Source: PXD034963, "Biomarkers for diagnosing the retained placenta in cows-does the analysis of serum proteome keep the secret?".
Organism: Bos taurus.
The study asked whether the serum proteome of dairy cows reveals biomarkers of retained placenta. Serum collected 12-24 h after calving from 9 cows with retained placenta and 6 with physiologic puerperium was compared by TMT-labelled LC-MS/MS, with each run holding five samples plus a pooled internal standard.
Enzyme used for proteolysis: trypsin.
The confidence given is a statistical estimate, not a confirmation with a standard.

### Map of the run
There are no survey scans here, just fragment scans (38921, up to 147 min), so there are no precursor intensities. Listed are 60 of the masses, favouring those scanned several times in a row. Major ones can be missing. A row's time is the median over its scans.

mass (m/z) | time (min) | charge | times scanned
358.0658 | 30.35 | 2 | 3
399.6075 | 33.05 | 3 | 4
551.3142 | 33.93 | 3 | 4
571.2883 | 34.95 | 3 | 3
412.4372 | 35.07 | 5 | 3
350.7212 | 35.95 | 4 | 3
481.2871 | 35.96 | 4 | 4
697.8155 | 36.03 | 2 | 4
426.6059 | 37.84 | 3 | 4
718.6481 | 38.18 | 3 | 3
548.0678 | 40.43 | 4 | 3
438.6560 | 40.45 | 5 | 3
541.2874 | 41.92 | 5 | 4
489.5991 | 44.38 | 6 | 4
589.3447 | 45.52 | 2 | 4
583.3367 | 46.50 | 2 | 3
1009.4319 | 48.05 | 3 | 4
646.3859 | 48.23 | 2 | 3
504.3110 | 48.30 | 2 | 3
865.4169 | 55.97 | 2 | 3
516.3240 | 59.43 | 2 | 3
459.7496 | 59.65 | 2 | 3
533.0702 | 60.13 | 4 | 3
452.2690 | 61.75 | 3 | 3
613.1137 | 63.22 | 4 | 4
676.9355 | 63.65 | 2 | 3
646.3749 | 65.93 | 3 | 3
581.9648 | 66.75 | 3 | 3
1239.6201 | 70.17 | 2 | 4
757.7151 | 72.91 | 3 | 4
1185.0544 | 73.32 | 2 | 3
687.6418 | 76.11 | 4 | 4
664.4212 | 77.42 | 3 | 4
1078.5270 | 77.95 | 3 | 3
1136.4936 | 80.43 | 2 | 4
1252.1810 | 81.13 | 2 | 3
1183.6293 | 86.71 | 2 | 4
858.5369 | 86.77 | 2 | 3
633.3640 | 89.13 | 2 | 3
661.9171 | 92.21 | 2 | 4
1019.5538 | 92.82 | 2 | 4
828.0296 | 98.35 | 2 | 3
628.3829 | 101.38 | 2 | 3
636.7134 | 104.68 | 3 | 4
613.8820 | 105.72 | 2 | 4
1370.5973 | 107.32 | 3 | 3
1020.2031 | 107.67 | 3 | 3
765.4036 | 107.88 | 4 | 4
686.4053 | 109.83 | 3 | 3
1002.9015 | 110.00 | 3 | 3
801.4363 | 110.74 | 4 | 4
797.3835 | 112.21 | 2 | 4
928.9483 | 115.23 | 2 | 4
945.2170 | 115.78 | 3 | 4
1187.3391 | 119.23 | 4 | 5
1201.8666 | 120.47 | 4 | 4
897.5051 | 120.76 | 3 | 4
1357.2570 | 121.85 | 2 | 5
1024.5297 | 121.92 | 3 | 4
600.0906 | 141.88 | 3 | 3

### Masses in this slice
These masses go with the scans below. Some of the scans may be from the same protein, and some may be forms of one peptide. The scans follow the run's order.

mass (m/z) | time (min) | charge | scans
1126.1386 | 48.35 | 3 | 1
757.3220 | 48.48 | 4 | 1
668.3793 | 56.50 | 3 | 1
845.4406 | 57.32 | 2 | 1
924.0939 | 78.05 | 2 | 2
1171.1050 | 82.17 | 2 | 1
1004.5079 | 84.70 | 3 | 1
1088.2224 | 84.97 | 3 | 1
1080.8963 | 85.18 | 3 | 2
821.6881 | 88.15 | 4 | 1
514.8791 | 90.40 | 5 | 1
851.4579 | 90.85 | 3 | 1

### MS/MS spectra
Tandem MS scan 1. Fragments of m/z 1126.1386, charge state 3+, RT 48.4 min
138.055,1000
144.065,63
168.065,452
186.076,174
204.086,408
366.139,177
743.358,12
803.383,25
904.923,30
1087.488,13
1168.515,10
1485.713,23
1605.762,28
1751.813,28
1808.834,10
Ions assigned: no assignments
Top hit: none found

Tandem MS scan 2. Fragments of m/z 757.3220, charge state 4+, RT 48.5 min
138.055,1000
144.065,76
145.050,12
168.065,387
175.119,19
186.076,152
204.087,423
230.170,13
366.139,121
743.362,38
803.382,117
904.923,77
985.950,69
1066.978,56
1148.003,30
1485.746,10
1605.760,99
Ions assigned: no assignments
Top hit: unidentified

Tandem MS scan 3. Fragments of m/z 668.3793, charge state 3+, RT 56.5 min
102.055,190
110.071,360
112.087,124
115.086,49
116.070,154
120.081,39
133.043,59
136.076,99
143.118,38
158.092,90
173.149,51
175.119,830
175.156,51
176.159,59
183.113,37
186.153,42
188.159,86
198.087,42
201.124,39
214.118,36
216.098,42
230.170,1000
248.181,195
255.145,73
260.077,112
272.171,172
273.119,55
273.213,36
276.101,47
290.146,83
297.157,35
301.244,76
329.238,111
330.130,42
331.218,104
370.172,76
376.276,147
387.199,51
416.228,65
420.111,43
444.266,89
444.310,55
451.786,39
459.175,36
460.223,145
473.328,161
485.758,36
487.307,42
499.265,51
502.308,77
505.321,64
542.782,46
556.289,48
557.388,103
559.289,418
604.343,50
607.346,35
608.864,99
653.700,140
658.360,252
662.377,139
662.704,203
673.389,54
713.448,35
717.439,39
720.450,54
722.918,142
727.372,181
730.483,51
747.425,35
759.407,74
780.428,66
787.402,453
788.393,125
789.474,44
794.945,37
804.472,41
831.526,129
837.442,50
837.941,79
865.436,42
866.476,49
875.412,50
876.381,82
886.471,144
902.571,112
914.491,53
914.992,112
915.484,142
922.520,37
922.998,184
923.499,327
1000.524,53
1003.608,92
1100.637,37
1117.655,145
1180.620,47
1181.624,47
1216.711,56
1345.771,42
Ions assigned: 175.119 (y1 +R); 272.171 (y2 +P); 730.483 (y4 +TK[TMT6plex]); 831.526 (y5 +T); 902.571 (y6 +A); 451.786 (y6^2+); 1003.608 (y7 +T); 502.308 (y7^2+); 1117.655 (y8 +N); 1216.711 (y9 +V); 608.864 (y9^2+); 1345.771 (y10 +E); 673.389 (y10^2+); 722.918 (y11^2+ +V); 780.428 (y12^2+ +D); 837.941 (y13^2+ +D); 329.238 (b1 +[TMT6plex]-V); 444.266 (b2 +D); 559.289 (b3 +D); 658.360 (b4 +V); 787.402 (b5 +E); 886.471 (b6 +V); 1000.524 (b7 +N); 866.476 (b12^2+); 914.992 (b13^2+ +P); 158.092 (y1-NH3); 255.145 (y2-NH3); 713.448 (y4-NH3); 1100.637 (y8-NH3); 301.244 (a1); 759.407 (a5); 662.377 (p-H2O^3+); 662.704 (p-NH3^3+); 198.087 (internal-NT-H2O); 214.118 (internal-VN); 216.098 (internal-NT); 330.130 (internal-DDV); 102.055 (immonium E); 112.087 (immonium R-NH3); 230.170 (whole tag)
Top hit: [TMT6plex]-VDDVEVNTATTK[TMT6plex]PR [near certain, 99%]
From: Ig-like domain-containing protein (A0A3Q1M3L6)

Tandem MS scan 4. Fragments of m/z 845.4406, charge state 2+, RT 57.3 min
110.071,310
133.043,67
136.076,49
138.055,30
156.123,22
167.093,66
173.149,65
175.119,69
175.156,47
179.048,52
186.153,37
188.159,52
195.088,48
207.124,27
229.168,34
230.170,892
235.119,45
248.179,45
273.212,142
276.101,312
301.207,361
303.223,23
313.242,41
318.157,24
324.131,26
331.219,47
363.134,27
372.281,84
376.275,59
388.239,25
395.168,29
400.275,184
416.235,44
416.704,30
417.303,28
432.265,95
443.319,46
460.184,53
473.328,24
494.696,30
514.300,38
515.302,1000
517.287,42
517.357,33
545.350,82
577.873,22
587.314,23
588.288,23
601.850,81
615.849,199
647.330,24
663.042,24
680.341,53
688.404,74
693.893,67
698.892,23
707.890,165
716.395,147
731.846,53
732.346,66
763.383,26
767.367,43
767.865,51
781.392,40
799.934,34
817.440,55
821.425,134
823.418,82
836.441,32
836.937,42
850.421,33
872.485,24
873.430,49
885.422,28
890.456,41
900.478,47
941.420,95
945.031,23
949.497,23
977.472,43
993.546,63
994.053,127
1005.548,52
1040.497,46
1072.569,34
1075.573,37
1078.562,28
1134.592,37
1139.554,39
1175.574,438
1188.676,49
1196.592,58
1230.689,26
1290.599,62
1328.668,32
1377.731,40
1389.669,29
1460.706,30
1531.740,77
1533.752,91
Ions assigned: 179.048 (y1 +C[Carbamidomethyl]); 276.101 (y2 +P); 363.134 (y3 +S); 460.184 (y4 +P); 817.440 (y5 +K[TMT6plex]); 977.472 (y6 +C[Carbamidomethyl]); 1175.574 (y8 +PT); 588.288 (y8^2+); 1290.599 (y9 +D); 1389.669 (y10 +V); 301.207 (b1 +[TMT6plex]-A); 400.275 (b2 +V); 515.302 (b3 +D); 873.430 (b6 +PTC[Carbamidomethyl]); 1230.689 (b7 +K[TMT6plex]); 615.849 (b7^2+); 707.890 (b9^2+ +PS); 698.892 (b9-H2O^2+); 273.212 (a1); 372.281 (a2); 716.395 (internal-PTC[Carbamidomethyl]K[TMT6plex]); 900.478 (internal-PTC[Carbamidomethyl]K[TMT6plex]PS); 133.043 (immonium C(cam)); 230.170 (whole tag)
Top hit: [TMT6plex]-AVDPTC[Carbamidomethyl]K[TMT6plex]PSPC[Carbamidomethyl] [near certain, 99%]
From: Ig-like domain-containing protein (A0A3Q1M3L6)

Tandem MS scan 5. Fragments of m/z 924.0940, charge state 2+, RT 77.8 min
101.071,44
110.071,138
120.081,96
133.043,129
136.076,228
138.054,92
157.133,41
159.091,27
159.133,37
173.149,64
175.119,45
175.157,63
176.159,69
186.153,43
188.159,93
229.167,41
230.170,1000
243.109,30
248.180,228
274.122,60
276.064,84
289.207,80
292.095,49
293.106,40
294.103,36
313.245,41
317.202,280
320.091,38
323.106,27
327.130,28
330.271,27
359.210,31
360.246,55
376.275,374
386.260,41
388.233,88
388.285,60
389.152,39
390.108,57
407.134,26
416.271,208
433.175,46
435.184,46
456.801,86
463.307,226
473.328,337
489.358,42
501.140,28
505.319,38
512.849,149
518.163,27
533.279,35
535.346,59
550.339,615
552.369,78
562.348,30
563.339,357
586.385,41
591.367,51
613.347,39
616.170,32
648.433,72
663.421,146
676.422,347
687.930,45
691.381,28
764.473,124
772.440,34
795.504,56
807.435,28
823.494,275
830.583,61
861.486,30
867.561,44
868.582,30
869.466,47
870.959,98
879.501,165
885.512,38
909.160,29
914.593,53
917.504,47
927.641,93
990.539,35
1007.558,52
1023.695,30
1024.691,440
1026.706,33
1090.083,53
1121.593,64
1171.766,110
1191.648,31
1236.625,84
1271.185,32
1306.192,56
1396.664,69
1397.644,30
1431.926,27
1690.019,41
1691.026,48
Ions assigned: 376.275 (y1 +K[TMT6plex]); 473.328 (y2 +P); 830.583 (y3 +K[TMT6plex]); 927.641 (y4 +P); 1024.691 (y5 +P); 512.849 (y5^2+); 1171.766 (y6 +F); 586.385 (y6^2+); 317.202 (b1 +[TMT6plex]-S); 416.271 (b2 +V); 563.339 (b3 +F); 676.422 (b4 +I); 823.494 (b5 +F); 687.930 (b8^2+ +PPK[TMT6plex]); 289.207 (a1); 535.346 (a3); 552.369 (internal-PPK[TMT6plex]); 120.081 (immonium F); 230.170 (whole tag)
Top hit: [TMT6plex]-SVFIFPPK[TMT6plex]PK[TMT6plex] [near certain, 99%]
From: Ig-like domain-containing protein (A0A3Q1M3L6)

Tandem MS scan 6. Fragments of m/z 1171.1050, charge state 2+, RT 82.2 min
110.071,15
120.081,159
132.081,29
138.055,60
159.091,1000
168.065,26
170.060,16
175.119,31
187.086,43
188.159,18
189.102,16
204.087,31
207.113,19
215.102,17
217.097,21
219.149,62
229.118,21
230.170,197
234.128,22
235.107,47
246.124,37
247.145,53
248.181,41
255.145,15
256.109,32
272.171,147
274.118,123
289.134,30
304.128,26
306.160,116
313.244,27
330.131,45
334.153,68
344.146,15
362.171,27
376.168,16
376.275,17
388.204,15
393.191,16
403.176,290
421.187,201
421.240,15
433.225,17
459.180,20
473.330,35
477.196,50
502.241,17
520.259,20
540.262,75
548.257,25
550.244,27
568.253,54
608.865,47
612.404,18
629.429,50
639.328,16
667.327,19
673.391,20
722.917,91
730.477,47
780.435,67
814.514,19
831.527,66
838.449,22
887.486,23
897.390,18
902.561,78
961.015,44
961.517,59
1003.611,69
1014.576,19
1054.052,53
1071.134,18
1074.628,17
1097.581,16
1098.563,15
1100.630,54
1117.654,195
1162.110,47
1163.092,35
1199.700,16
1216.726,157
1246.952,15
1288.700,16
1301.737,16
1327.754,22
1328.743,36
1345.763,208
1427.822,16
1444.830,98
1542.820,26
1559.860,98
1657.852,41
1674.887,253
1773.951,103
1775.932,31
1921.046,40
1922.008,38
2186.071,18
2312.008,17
Against scan 3, the neutral mass is about 338.08 Da heavier. The peaks in common include scan 3's y7, y8, y9, y9^2+, y10, y10^2+, y11^2+ and y12^2+. Shifted by that mass: that scan's b1 to 667.327 (b5 here).
Ions assigned: 175.119 (y1 +R); 272.171 (y2 +P); 629.429 (y3 +K[TMT6plex]); 730.477 (y4 +T); 831.527 (y5 +T); 902.561 (y6 +A); 1003.611 (y7 +T); 1117.654 (y8 +N); 1216.726 (y9 +V); 608.865 (y9^2+); 1345.763 (y10 +E); 673.391 (y10^2+); 1444.830 (y11 +V); 722.917 (y11^2+); 1559.860 (y12 +D); 780.435 (y12^2+); 1674.887 (y13 +D); 1773.951 (y14 +V); 887.486 (y14^2+); 961.015 (y15^2+ +F); 1054.052 (y16^2+ +W); 1097.581 (y17^2+ +S); 235.107 (b2 +FS); 421.187 (b3 +W); 568.253 (b4 +F); 667.327 (b5 +V); 255.145 (y2-NH3); 612.404 (y3-NH3); 1100.630 (y8-NH3); 1199.700 (y9-NH3); 1327.754 (y10-H2O); 1328.743 (y10-NH3); 1542.820 (y12-NH3); 1657.852 (y13-NH3); 217.097 (b2-H2O); 403.176 (b3-H2O); 550.244 (b4-H2O); 207.113 (a2); 393.191 (a3); 540.262 (a4); 639.328 (a5); 1162.110 (p-H2O^2+); 215.102 (internal-VD); 219.149 (internal-FV-CO); 229.118 (internal-VE); 246.124 (internal-SW-CO); 247.145 (internal-FV); 256.109 (internal-SW-H2O); 274.118 (internal-SW); 306.160 (internal-WF-CO); 330.131 (internal-VDD); 334.153 (internal-WF); 344.146 (internal-DVE); 362.171 (internal-FVD); 433.225 (internal-WFV); 477.196 (internal-FVDD); 520.259 (internal-SWFV); 120.081 (immonium F); 159.091 (immonium W); 230.170 (whole tag); 961.517 (y15^2+ M+1)
Top hit: FSWFVDDVEVNTATTK[TMT6plex]PR [near certain, 99%]
From: Ig-like domain-containing protein (A0A3Q1M3L6)

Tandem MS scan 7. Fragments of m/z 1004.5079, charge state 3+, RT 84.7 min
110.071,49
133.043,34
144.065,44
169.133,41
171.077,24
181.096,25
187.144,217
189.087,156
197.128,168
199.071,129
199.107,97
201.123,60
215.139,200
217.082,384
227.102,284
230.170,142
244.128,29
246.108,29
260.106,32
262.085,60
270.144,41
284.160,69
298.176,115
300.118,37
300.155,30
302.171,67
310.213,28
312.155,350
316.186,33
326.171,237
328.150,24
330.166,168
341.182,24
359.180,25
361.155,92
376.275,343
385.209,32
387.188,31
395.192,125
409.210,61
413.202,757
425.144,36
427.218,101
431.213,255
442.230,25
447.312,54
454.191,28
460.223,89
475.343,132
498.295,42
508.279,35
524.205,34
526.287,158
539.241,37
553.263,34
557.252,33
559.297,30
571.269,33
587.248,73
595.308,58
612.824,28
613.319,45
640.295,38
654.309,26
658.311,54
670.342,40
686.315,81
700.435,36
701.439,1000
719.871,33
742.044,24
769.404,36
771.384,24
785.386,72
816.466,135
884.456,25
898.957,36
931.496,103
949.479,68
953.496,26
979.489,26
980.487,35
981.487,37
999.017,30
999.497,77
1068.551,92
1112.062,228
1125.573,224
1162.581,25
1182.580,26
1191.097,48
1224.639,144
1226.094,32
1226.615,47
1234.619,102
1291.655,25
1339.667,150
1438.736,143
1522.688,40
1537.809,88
Ions assigned: 376.275 (y1 +K[TMT6plex]); 475.343 (y2 +V); 701.439 (y4 +PE); 816.466 (y5 +D); 931.496 (y6 +D); 1068.551 (y7 +H); 1125.573 (y8 +G); 1224.639 (y9 +V); 612.824 (y9^2+); 1339.667 (y10 +D); 670.342 (y10^2+); 1438.736 (y11 +V); 719.871 (y11^2+); 1537.809 (y12 +V); 769.404 (y12^2+); 898.957 (y14^2+ +C[Carbamidomethyl]V); 949.479 (y15^2+ +T); 999.017 (y16^2+ +V); 1112.062 (y18^2+ +PE); 1162.581 (y19^2+ +T); 1191.097 (y20^2+ +G); 1234.619 (y21^2+ +S); 217.082 (b2 +DT); 330.166 (b3 +L); 431.213 (b4 +T); 1182.580 (y20-NH3^2+); 1226.094 (y21-NH3^2+); 199.071 (b2-H2O); 312.155 (b3-H2O); 413.202 (b4-H2O); 526.287 (b5-H2O); 613.319 (b6-H2O); 771.384 (b8-H2O); 189.087 (a2); 302.171 (a3); 181.096 (internal-TP-H2O); 187.144 (internal-TL-CO); 197.128 (internal-TL-H2O); 199.107 (internal-TP); 201.123 (internal-IS); 215.139 (internal-TL); 227.102 (internal-PE); 246.108 (internal-SGT); 260.106 (internal-C[Carbamidomethyl]V); 262.085 (internal-TC[Carbamidomethyl]); 298.176 (internal-TLT-H2O); 316.186 (internal-TLT); 326.171 (internal-PEV); 328.150 (internal-TPE); 361.155 (internal-VTC[Carbamidomethyl]); 425.144 (internal-GHDD); 427.218 (internal-TPEV); 460.223 (internal-VTC[Carbamidomethyl]V); 587.248 (internal-PEVTC[Carbamidomethyl]); 686.315 (internal-PEVTC[Carbamidomethyl]V); 110.071 (immonium H); 133.043 (immonium C(cam)); 230.170 (whole tag)
Top hit: DTLTISGTPEVTC[Carbamidomethyl]VVVDVGHDDPEVK[TMT6plex] [near certain, 99%]
From: Ig-like domain-containing protein (A0A3Q1M3L6)

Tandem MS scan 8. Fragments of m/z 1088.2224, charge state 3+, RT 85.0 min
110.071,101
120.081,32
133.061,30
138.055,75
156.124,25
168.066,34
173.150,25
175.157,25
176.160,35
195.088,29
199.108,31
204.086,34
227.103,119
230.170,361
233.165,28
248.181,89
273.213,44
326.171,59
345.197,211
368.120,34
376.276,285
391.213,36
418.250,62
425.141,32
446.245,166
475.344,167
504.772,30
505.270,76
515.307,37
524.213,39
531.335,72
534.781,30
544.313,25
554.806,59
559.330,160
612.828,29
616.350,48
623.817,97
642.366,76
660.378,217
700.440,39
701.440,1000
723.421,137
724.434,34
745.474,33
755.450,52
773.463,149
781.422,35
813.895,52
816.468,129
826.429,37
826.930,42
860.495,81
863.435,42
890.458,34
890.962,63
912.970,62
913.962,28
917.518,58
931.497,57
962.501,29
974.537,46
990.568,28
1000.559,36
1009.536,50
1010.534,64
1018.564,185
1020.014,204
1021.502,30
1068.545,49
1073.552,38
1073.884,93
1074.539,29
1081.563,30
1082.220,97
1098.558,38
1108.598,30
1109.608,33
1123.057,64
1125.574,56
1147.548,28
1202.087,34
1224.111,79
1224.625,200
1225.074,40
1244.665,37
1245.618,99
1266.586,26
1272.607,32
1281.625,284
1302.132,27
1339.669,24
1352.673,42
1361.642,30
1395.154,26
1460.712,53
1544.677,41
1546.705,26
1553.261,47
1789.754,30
Ions assigned: no assignments
Top hit: no peptide assigned

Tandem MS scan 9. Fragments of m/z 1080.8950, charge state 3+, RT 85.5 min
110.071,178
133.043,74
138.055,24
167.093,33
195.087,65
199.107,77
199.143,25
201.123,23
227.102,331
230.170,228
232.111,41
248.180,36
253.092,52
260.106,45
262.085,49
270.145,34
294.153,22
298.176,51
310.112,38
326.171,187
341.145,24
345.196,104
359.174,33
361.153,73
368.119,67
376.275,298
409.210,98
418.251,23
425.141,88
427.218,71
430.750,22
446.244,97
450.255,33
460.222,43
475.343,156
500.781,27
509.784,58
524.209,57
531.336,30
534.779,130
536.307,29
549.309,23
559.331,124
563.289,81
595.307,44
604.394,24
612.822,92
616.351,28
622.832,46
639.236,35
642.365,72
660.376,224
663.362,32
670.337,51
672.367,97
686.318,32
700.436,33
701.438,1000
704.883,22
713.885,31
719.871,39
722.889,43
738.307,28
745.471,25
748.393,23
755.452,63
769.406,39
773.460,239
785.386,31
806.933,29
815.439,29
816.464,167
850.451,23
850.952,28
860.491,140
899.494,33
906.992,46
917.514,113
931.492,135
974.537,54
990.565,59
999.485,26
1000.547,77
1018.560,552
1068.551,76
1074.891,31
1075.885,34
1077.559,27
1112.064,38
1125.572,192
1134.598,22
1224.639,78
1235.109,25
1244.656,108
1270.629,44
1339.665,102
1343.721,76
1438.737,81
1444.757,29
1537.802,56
Compared with scan 7, this peptide measures about 229.16 Da heavier. Shared peaks include scan 7's y9^2+, y10, y10^2+, y11, y11^2+, y12, y12^2+ and y18^2+. Moved by the same mass: scan 7's b2 to 446.244, b3 to 559.331, b4 to 660.376.
Ions assigned: 376.275 (y1 +K[TMT6plex]); 475.343 (y2 +V); 701.438 (y4 +PE); 816.464 (y5 +D); 931.492 (y6 +D); 1068.551 (y7 +H); 534.779 (y7^2+); 1125.572 (y8 +G); 563.289 (y8^2+); 1224.639 (y9 +V); 612.822 (y9^2+); 1339.665 (y10 +D); 670.337 (y10^2+); 1438.737 (y11 +V); 719.871 (y11^2+); 1537.802 (y12 +V); 769.406 (y12^2+); 1112.064 (y18^2+); 345.196 (b1 +[TMT6plex]-D); 446.244 (b2 +T); 559.331 (b3 +L); 660.376 (b4 +T); 773.460 (b5 +I); 860.491 (b6 +S); 917.514 (b7 +G); 1018.560 (b8 +T); 1244.656 (b10 +PE); 1343.721 (b11 +V); 1270.629 (b22^2+); 642.365 (b4-H2O); 755.452 (b5-H2O); 899.494 (b7-H2O); 1000.547 (b8-H2O); 418.251 (a2); 531.336 (a3); 990.565 (a8); 1074.891 (p-H2O^3+); 167.093 (internal-GH-CO); 195.087 (internal-GH); 199.107 (internal-TP); 199.143 (internal-VV); 201.123 (internal-IS); 227.102 (internal-PE); 232.111 (internal-C[Carbamidomethyl]V-CO); 253.092 (internal-HD); 260.106 (internal-C[Carbamidomethyl]V); 262.085 (internal-TC[Carbamidomethyl]); 310.112 (internal-GHD); 326.171 (internal-PEV); 359.174 (internal-C[Carbamidomethyl]VV); 361.153 (internal-VTC[Carbamidomethyl]); 368.119 (internal-HDD); 425.141 (internal-GHDD); 427.218 (internal-TPEV); 460.222 (internal-VTC[Carbamidomethyl]V); 686.318 (internal-PEVTC[Carbamidomethyl]V); 110.071 (immonium H); 133.043 (immonium C(cam)); 230.170 (whole tag)
Top hit: [TMT6plex]-DTLTISGTPEVTC[Carbamidomethyl]VVVDVGHDDPEVK[TMT6plex] [near certain, 99%]
From: Ig-like domain-containing protein (A0A3Q1M3L6)

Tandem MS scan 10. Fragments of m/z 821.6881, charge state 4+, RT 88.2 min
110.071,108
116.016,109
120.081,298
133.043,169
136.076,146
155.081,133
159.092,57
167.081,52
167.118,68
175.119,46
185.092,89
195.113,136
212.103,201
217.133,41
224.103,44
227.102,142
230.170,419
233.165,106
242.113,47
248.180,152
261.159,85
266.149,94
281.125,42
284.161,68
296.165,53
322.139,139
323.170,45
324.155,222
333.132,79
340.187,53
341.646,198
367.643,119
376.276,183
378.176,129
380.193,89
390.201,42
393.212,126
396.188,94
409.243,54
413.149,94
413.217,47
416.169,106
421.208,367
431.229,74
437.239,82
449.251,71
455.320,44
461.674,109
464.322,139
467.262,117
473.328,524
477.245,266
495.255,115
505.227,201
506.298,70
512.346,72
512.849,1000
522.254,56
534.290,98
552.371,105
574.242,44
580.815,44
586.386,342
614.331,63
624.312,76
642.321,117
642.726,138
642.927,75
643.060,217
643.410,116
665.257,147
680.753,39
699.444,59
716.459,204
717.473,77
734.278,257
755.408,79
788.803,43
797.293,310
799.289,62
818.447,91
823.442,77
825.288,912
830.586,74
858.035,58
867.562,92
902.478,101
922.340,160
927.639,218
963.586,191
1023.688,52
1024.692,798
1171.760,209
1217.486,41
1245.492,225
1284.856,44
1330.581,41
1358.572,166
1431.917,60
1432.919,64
Compared with scan 5, the neutral mass is about 1436.55 Da heavier. Shared peaks include that scan's y1, y2, y3, y4, y5, y5^2+, y6 and y6^2+.
Ions assigned: 376.276 (y1 +K[TMT6plex]); 473.328 (y2 +P); 830.586 (y3 +K[TMT6plex]); 927.639 (y4 +P); 464.322 (y4^2+); 1024.692 (y5 +P); 512.849 (y5^2+); 1171.760 (y6 +F); 586.386 (y6^2+); 642.927 (y7^2+ +I); 1431.917 (y8 +F); 716.459 (y8^2+); 858.035 (y11^2+ +PSV); 963.586 (y14^2+ +PGG); 642.726 (y14^3+); 390.201 (b1 +[TMT6plex]-C[Carbamidomethyl]); 505.227 (b2 +D); 665.257 (b3 +C[Carbamidomethyl]); 825.288 (b4 +C[Carbamidomethyl]); 922.340 (b5 +P); 1245.492 (b8 +PPE); 1358.572 (b9 +L); 455.320 (y2-H2O); 797.293 (a4); 1330.581 (a9); 155.081 (internal-PG); 167.081 (internal-PS-H2O); 167.118 (internal-PP-CO); 185.092 (internal-PS); 195.113 (internal-PP); 212.103 (internal-PGG); 224.103 (internal-GPS-H2O); 227.102 (internal-PE); 233.165 (internal-FI-CO); 242.113 (internal-GPS); 261.159 (internal-FI); 266.149 (internal-PSV-H2O); 284.161 (internal-PSV); 324.155 (internal-PPE); 340.187 (internal-PEL); 396.188 (internal-PGGPS); 421.208 (internal-PPPE); 431.229 (internal-PSVF); 437.239 (internal-PPEL); 495.255 (internal-PGGPSV); 534.290 (internal-PPPEL); 552.371 (internal-PPK[TMT6plex]); 120.081 (immonium F); 133.043 (immonium C(cam)); 230.170 (whole tag); 643.060 (y14^3+ M+1); 1432.919 (y8 M+1)
Top hit: [TMT6plex]-C[Carbamidomethyl]DC[Carbamidomethyl]C[Carbamidomethyl]PPPELPGGPSVFIFPPK[TMT6plex]PK[TMT6plex] [near certain, 99%]
From: Ig-like domain-containing protein (A0A3Q1M3L6)

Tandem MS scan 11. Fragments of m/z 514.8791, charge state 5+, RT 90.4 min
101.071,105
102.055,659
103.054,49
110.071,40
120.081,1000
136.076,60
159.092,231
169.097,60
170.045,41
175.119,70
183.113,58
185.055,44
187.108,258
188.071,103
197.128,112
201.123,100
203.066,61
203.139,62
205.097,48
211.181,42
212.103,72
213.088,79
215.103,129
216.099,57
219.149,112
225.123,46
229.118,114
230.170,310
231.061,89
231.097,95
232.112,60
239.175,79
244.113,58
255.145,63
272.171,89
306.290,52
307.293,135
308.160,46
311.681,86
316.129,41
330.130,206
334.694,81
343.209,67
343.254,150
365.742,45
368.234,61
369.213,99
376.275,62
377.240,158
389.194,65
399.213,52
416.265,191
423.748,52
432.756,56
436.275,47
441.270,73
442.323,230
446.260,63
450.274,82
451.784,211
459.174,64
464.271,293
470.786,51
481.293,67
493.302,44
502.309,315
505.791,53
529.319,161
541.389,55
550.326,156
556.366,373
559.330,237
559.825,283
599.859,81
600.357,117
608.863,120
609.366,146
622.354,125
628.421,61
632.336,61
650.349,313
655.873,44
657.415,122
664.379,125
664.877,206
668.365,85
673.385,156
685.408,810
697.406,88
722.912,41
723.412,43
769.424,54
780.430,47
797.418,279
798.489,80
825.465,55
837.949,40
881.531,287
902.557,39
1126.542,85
Relative to scan 6, this peptide measures about 229.16 Da heavier. Shared peaks include scan 6's y1, y2, y6, y9^2+, y10^2+, y11^2+ and y12^2+. Moved by the same mass: that scan's b2 to 464.271, b3 to 650.349, b4 to 797.418.
Ions assigned: 175.119 (y1 +R); 272.171 (y2 +P); 365.742 (y4^2+ +TK[TMT6plex]); 416.265 (y5^2+ +T); 902.557 (y6 +A); 451.784 (y6^2+); 502.309 (y7^2+ +T); 559.330 (y8^2+ +N); 608.863 (y9^2+ +V); 673.385 (y10^2+ +E); 722.912 (y11^2+ +V); 780.430 (y12^2+ +D); 837.949 (y13^2+ +D); 377.240 (b1 +[TMT6plex]-F); 464.271 (b2 +S); 650.349 (b3 +W); 797.418 (b4 +F); 1126.542 (b7 +VDD); 255.145 (y2-NH3); 493.302 (y7-H2O^2+); 550.326 (y8-H2O^2+); 599.859 (y9-H2O^2+); 600.357 (y9-NH3^2+); 664.379 (y10-H2O^2+); 664.877 (y10-NH3^2+); 446.260 (b2-H2O); 632.336 (b3-H2O); 436.275 (a2); 622.354 (a3); 769.424 (a4); 330.130 (internal-VDD); 459.174 (internal-DDVE); 556.366 (internal-TK[TMT6plex]P); 657.415 (internal-TTK[TMT6plex]P); 102.055 (immonium E); 120.081 (immonium F); 159.092 (immonium W); 230.170 (whole tag); 609.366 (y9^2+ M+1); 723.412 (y11^2+ M+1)
Top hit: [TMT6plex]-FSWFVDDVEVNTATTK[TMT6plex]PR [near certain, 99%]
From: Ig-like domain-containing protein (A0A3Q1M3L6)

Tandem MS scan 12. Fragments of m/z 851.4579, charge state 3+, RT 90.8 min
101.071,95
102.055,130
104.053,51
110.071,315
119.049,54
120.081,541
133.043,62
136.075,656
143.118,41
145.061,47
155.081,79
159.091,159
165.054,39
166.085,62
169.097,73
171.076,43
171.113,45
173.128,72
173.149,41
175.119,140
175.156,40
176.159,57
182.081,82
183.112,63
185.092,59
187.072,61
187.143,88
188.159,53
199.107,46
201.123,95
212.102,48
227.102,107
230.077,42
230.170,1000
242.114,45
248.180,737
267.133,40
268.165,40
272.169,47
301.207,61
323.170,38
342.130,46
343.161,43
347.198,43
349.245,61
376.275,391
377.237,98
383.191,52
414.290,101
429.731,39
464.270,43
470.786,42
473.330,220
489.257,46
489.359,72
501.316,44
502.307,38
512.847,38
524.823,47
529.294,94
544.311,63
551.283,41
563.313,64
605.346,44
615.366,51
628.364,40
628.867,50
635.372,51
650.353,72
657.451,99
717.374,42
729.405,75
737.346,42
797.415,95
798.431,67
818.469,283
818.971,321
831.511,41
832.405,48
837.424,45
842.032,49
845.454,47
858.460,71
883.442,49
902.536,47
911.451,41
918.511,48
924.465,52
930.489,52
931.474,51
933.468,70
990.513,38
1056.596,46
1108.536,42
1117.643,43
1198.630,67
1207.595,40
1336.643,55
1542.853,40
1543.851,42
Ions assigned: 175.119 (y1 +R); 272.169 (y2 +P); 831.511 (y5 +TTK[TMT6plex]); 502.307 (y7^2+ +TA); 1117.643 (y8 +N); 377.237 (b1 +[TMT6plex]-F); 464.270 (b2 +S); 650.353 (b3 +W); 797.415 (b4 +F); 1108.536 (b7 +VD[Dehydrated]D); 1207.595 (b8 +V); 1336.643 (b9 +E); 1542.853 (y12-NH3); 349.245 (a1); 845.454 (p-H2O^3+); 102.055 (immonium E); 120.081 (immonium F); 159.091 (immonium W); 230.170 (whole tag); 1543.851 (y12-NH3 M+1)
Top hit: [TMT6plex]-FSWFVD[Dehydrated]DVEVNTATTK[TMT6plex]PR [toss-up, 40%]; or [TMT6plex]-FSWFVDD[Dehydrated]VEVNTATTK[TMT6plex]PR [long shot, 35%]
Positional isomers that this scan does not fully resolve.
From: Ig-like domain-containing protein (A0A3Q1M3L6), if the peptide is right

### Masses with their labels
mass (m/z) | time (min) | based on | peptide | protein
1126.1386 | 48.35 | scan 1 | unknown | -
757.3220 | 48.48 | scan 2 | unknown | -
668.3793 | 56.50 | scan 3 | [TMT6plex]-VDDVEVNTATTK[TMT6plex]PR | Ig-like domain-containing protein (A0A3Q1M3L6)
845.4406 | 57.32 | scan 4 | [TMT6plex]-AVDPTC[Carbamidomethyl]K[TMT6plex]PSPC[Carbamidomethyl] | Ig-like domain-containing protein (A0A3Q1M3L6)
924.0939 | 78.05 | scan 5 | [TMT6plex]-SVFIFPPK[TMT6plex]PK[TMT6plex] | Ig-like domain-containing protein (A0A3Q1M3L6)
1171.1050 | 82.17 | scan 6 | FSWFVDDVEVNTATTK[TMT6plex]PR | Ig-like domain-containing protein (A0A3Q1M3L6)
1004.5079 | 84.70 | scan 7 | DTLTISGTPEVTC[Carbamidomethyl]VVVDVGHDDPEVK[TMT6plex] | Ig-like domain-containing protein (A0A3Q1M3L6)
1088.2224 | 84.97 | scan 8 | unknown | -
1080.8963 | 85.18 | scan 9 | [TMT6plex]-DTLTISGTPEVTC[Carbamidomethyl]VVVDVGHDDPEVK[TMT6plex] | Ig-like domain-containing protein (A0A3Q1M3L6)
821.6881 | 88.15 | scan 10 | [TMT6plex]-C[Carbamidomethyl]DC[Carbamidomethyl]C[Carbamidomethyl]PPPELPGGPSVFIFPPK[TMT6plex]PK[TMT6plex] | Ig-like domain-containing protein (A0A3Q1M3L6)
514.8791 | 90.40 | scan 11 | [TMT6plex]-FSWFVDDVEVNTATTK[TMT6plex]PR | Ig-like domain-containing protein (A0A3Q1M3L6)
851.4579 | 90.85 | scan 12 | [TMT6plex]-FSWFVD[Dehydrated]DVEVNTATTK[TMT6plex]PR (only a guess) | Ig-like domain-containing protein (A0A3Q1M3L6), if the peptide is right

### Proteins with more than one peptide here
- Scans 3, 4, 5, 6, 7, 9, 10 and 11: 6 peptides of Ig-like domain-containing protein (A0A3Q1M3L6). These scans cover residues 122-198 of its 425 residues. Scan 12 may belong here too.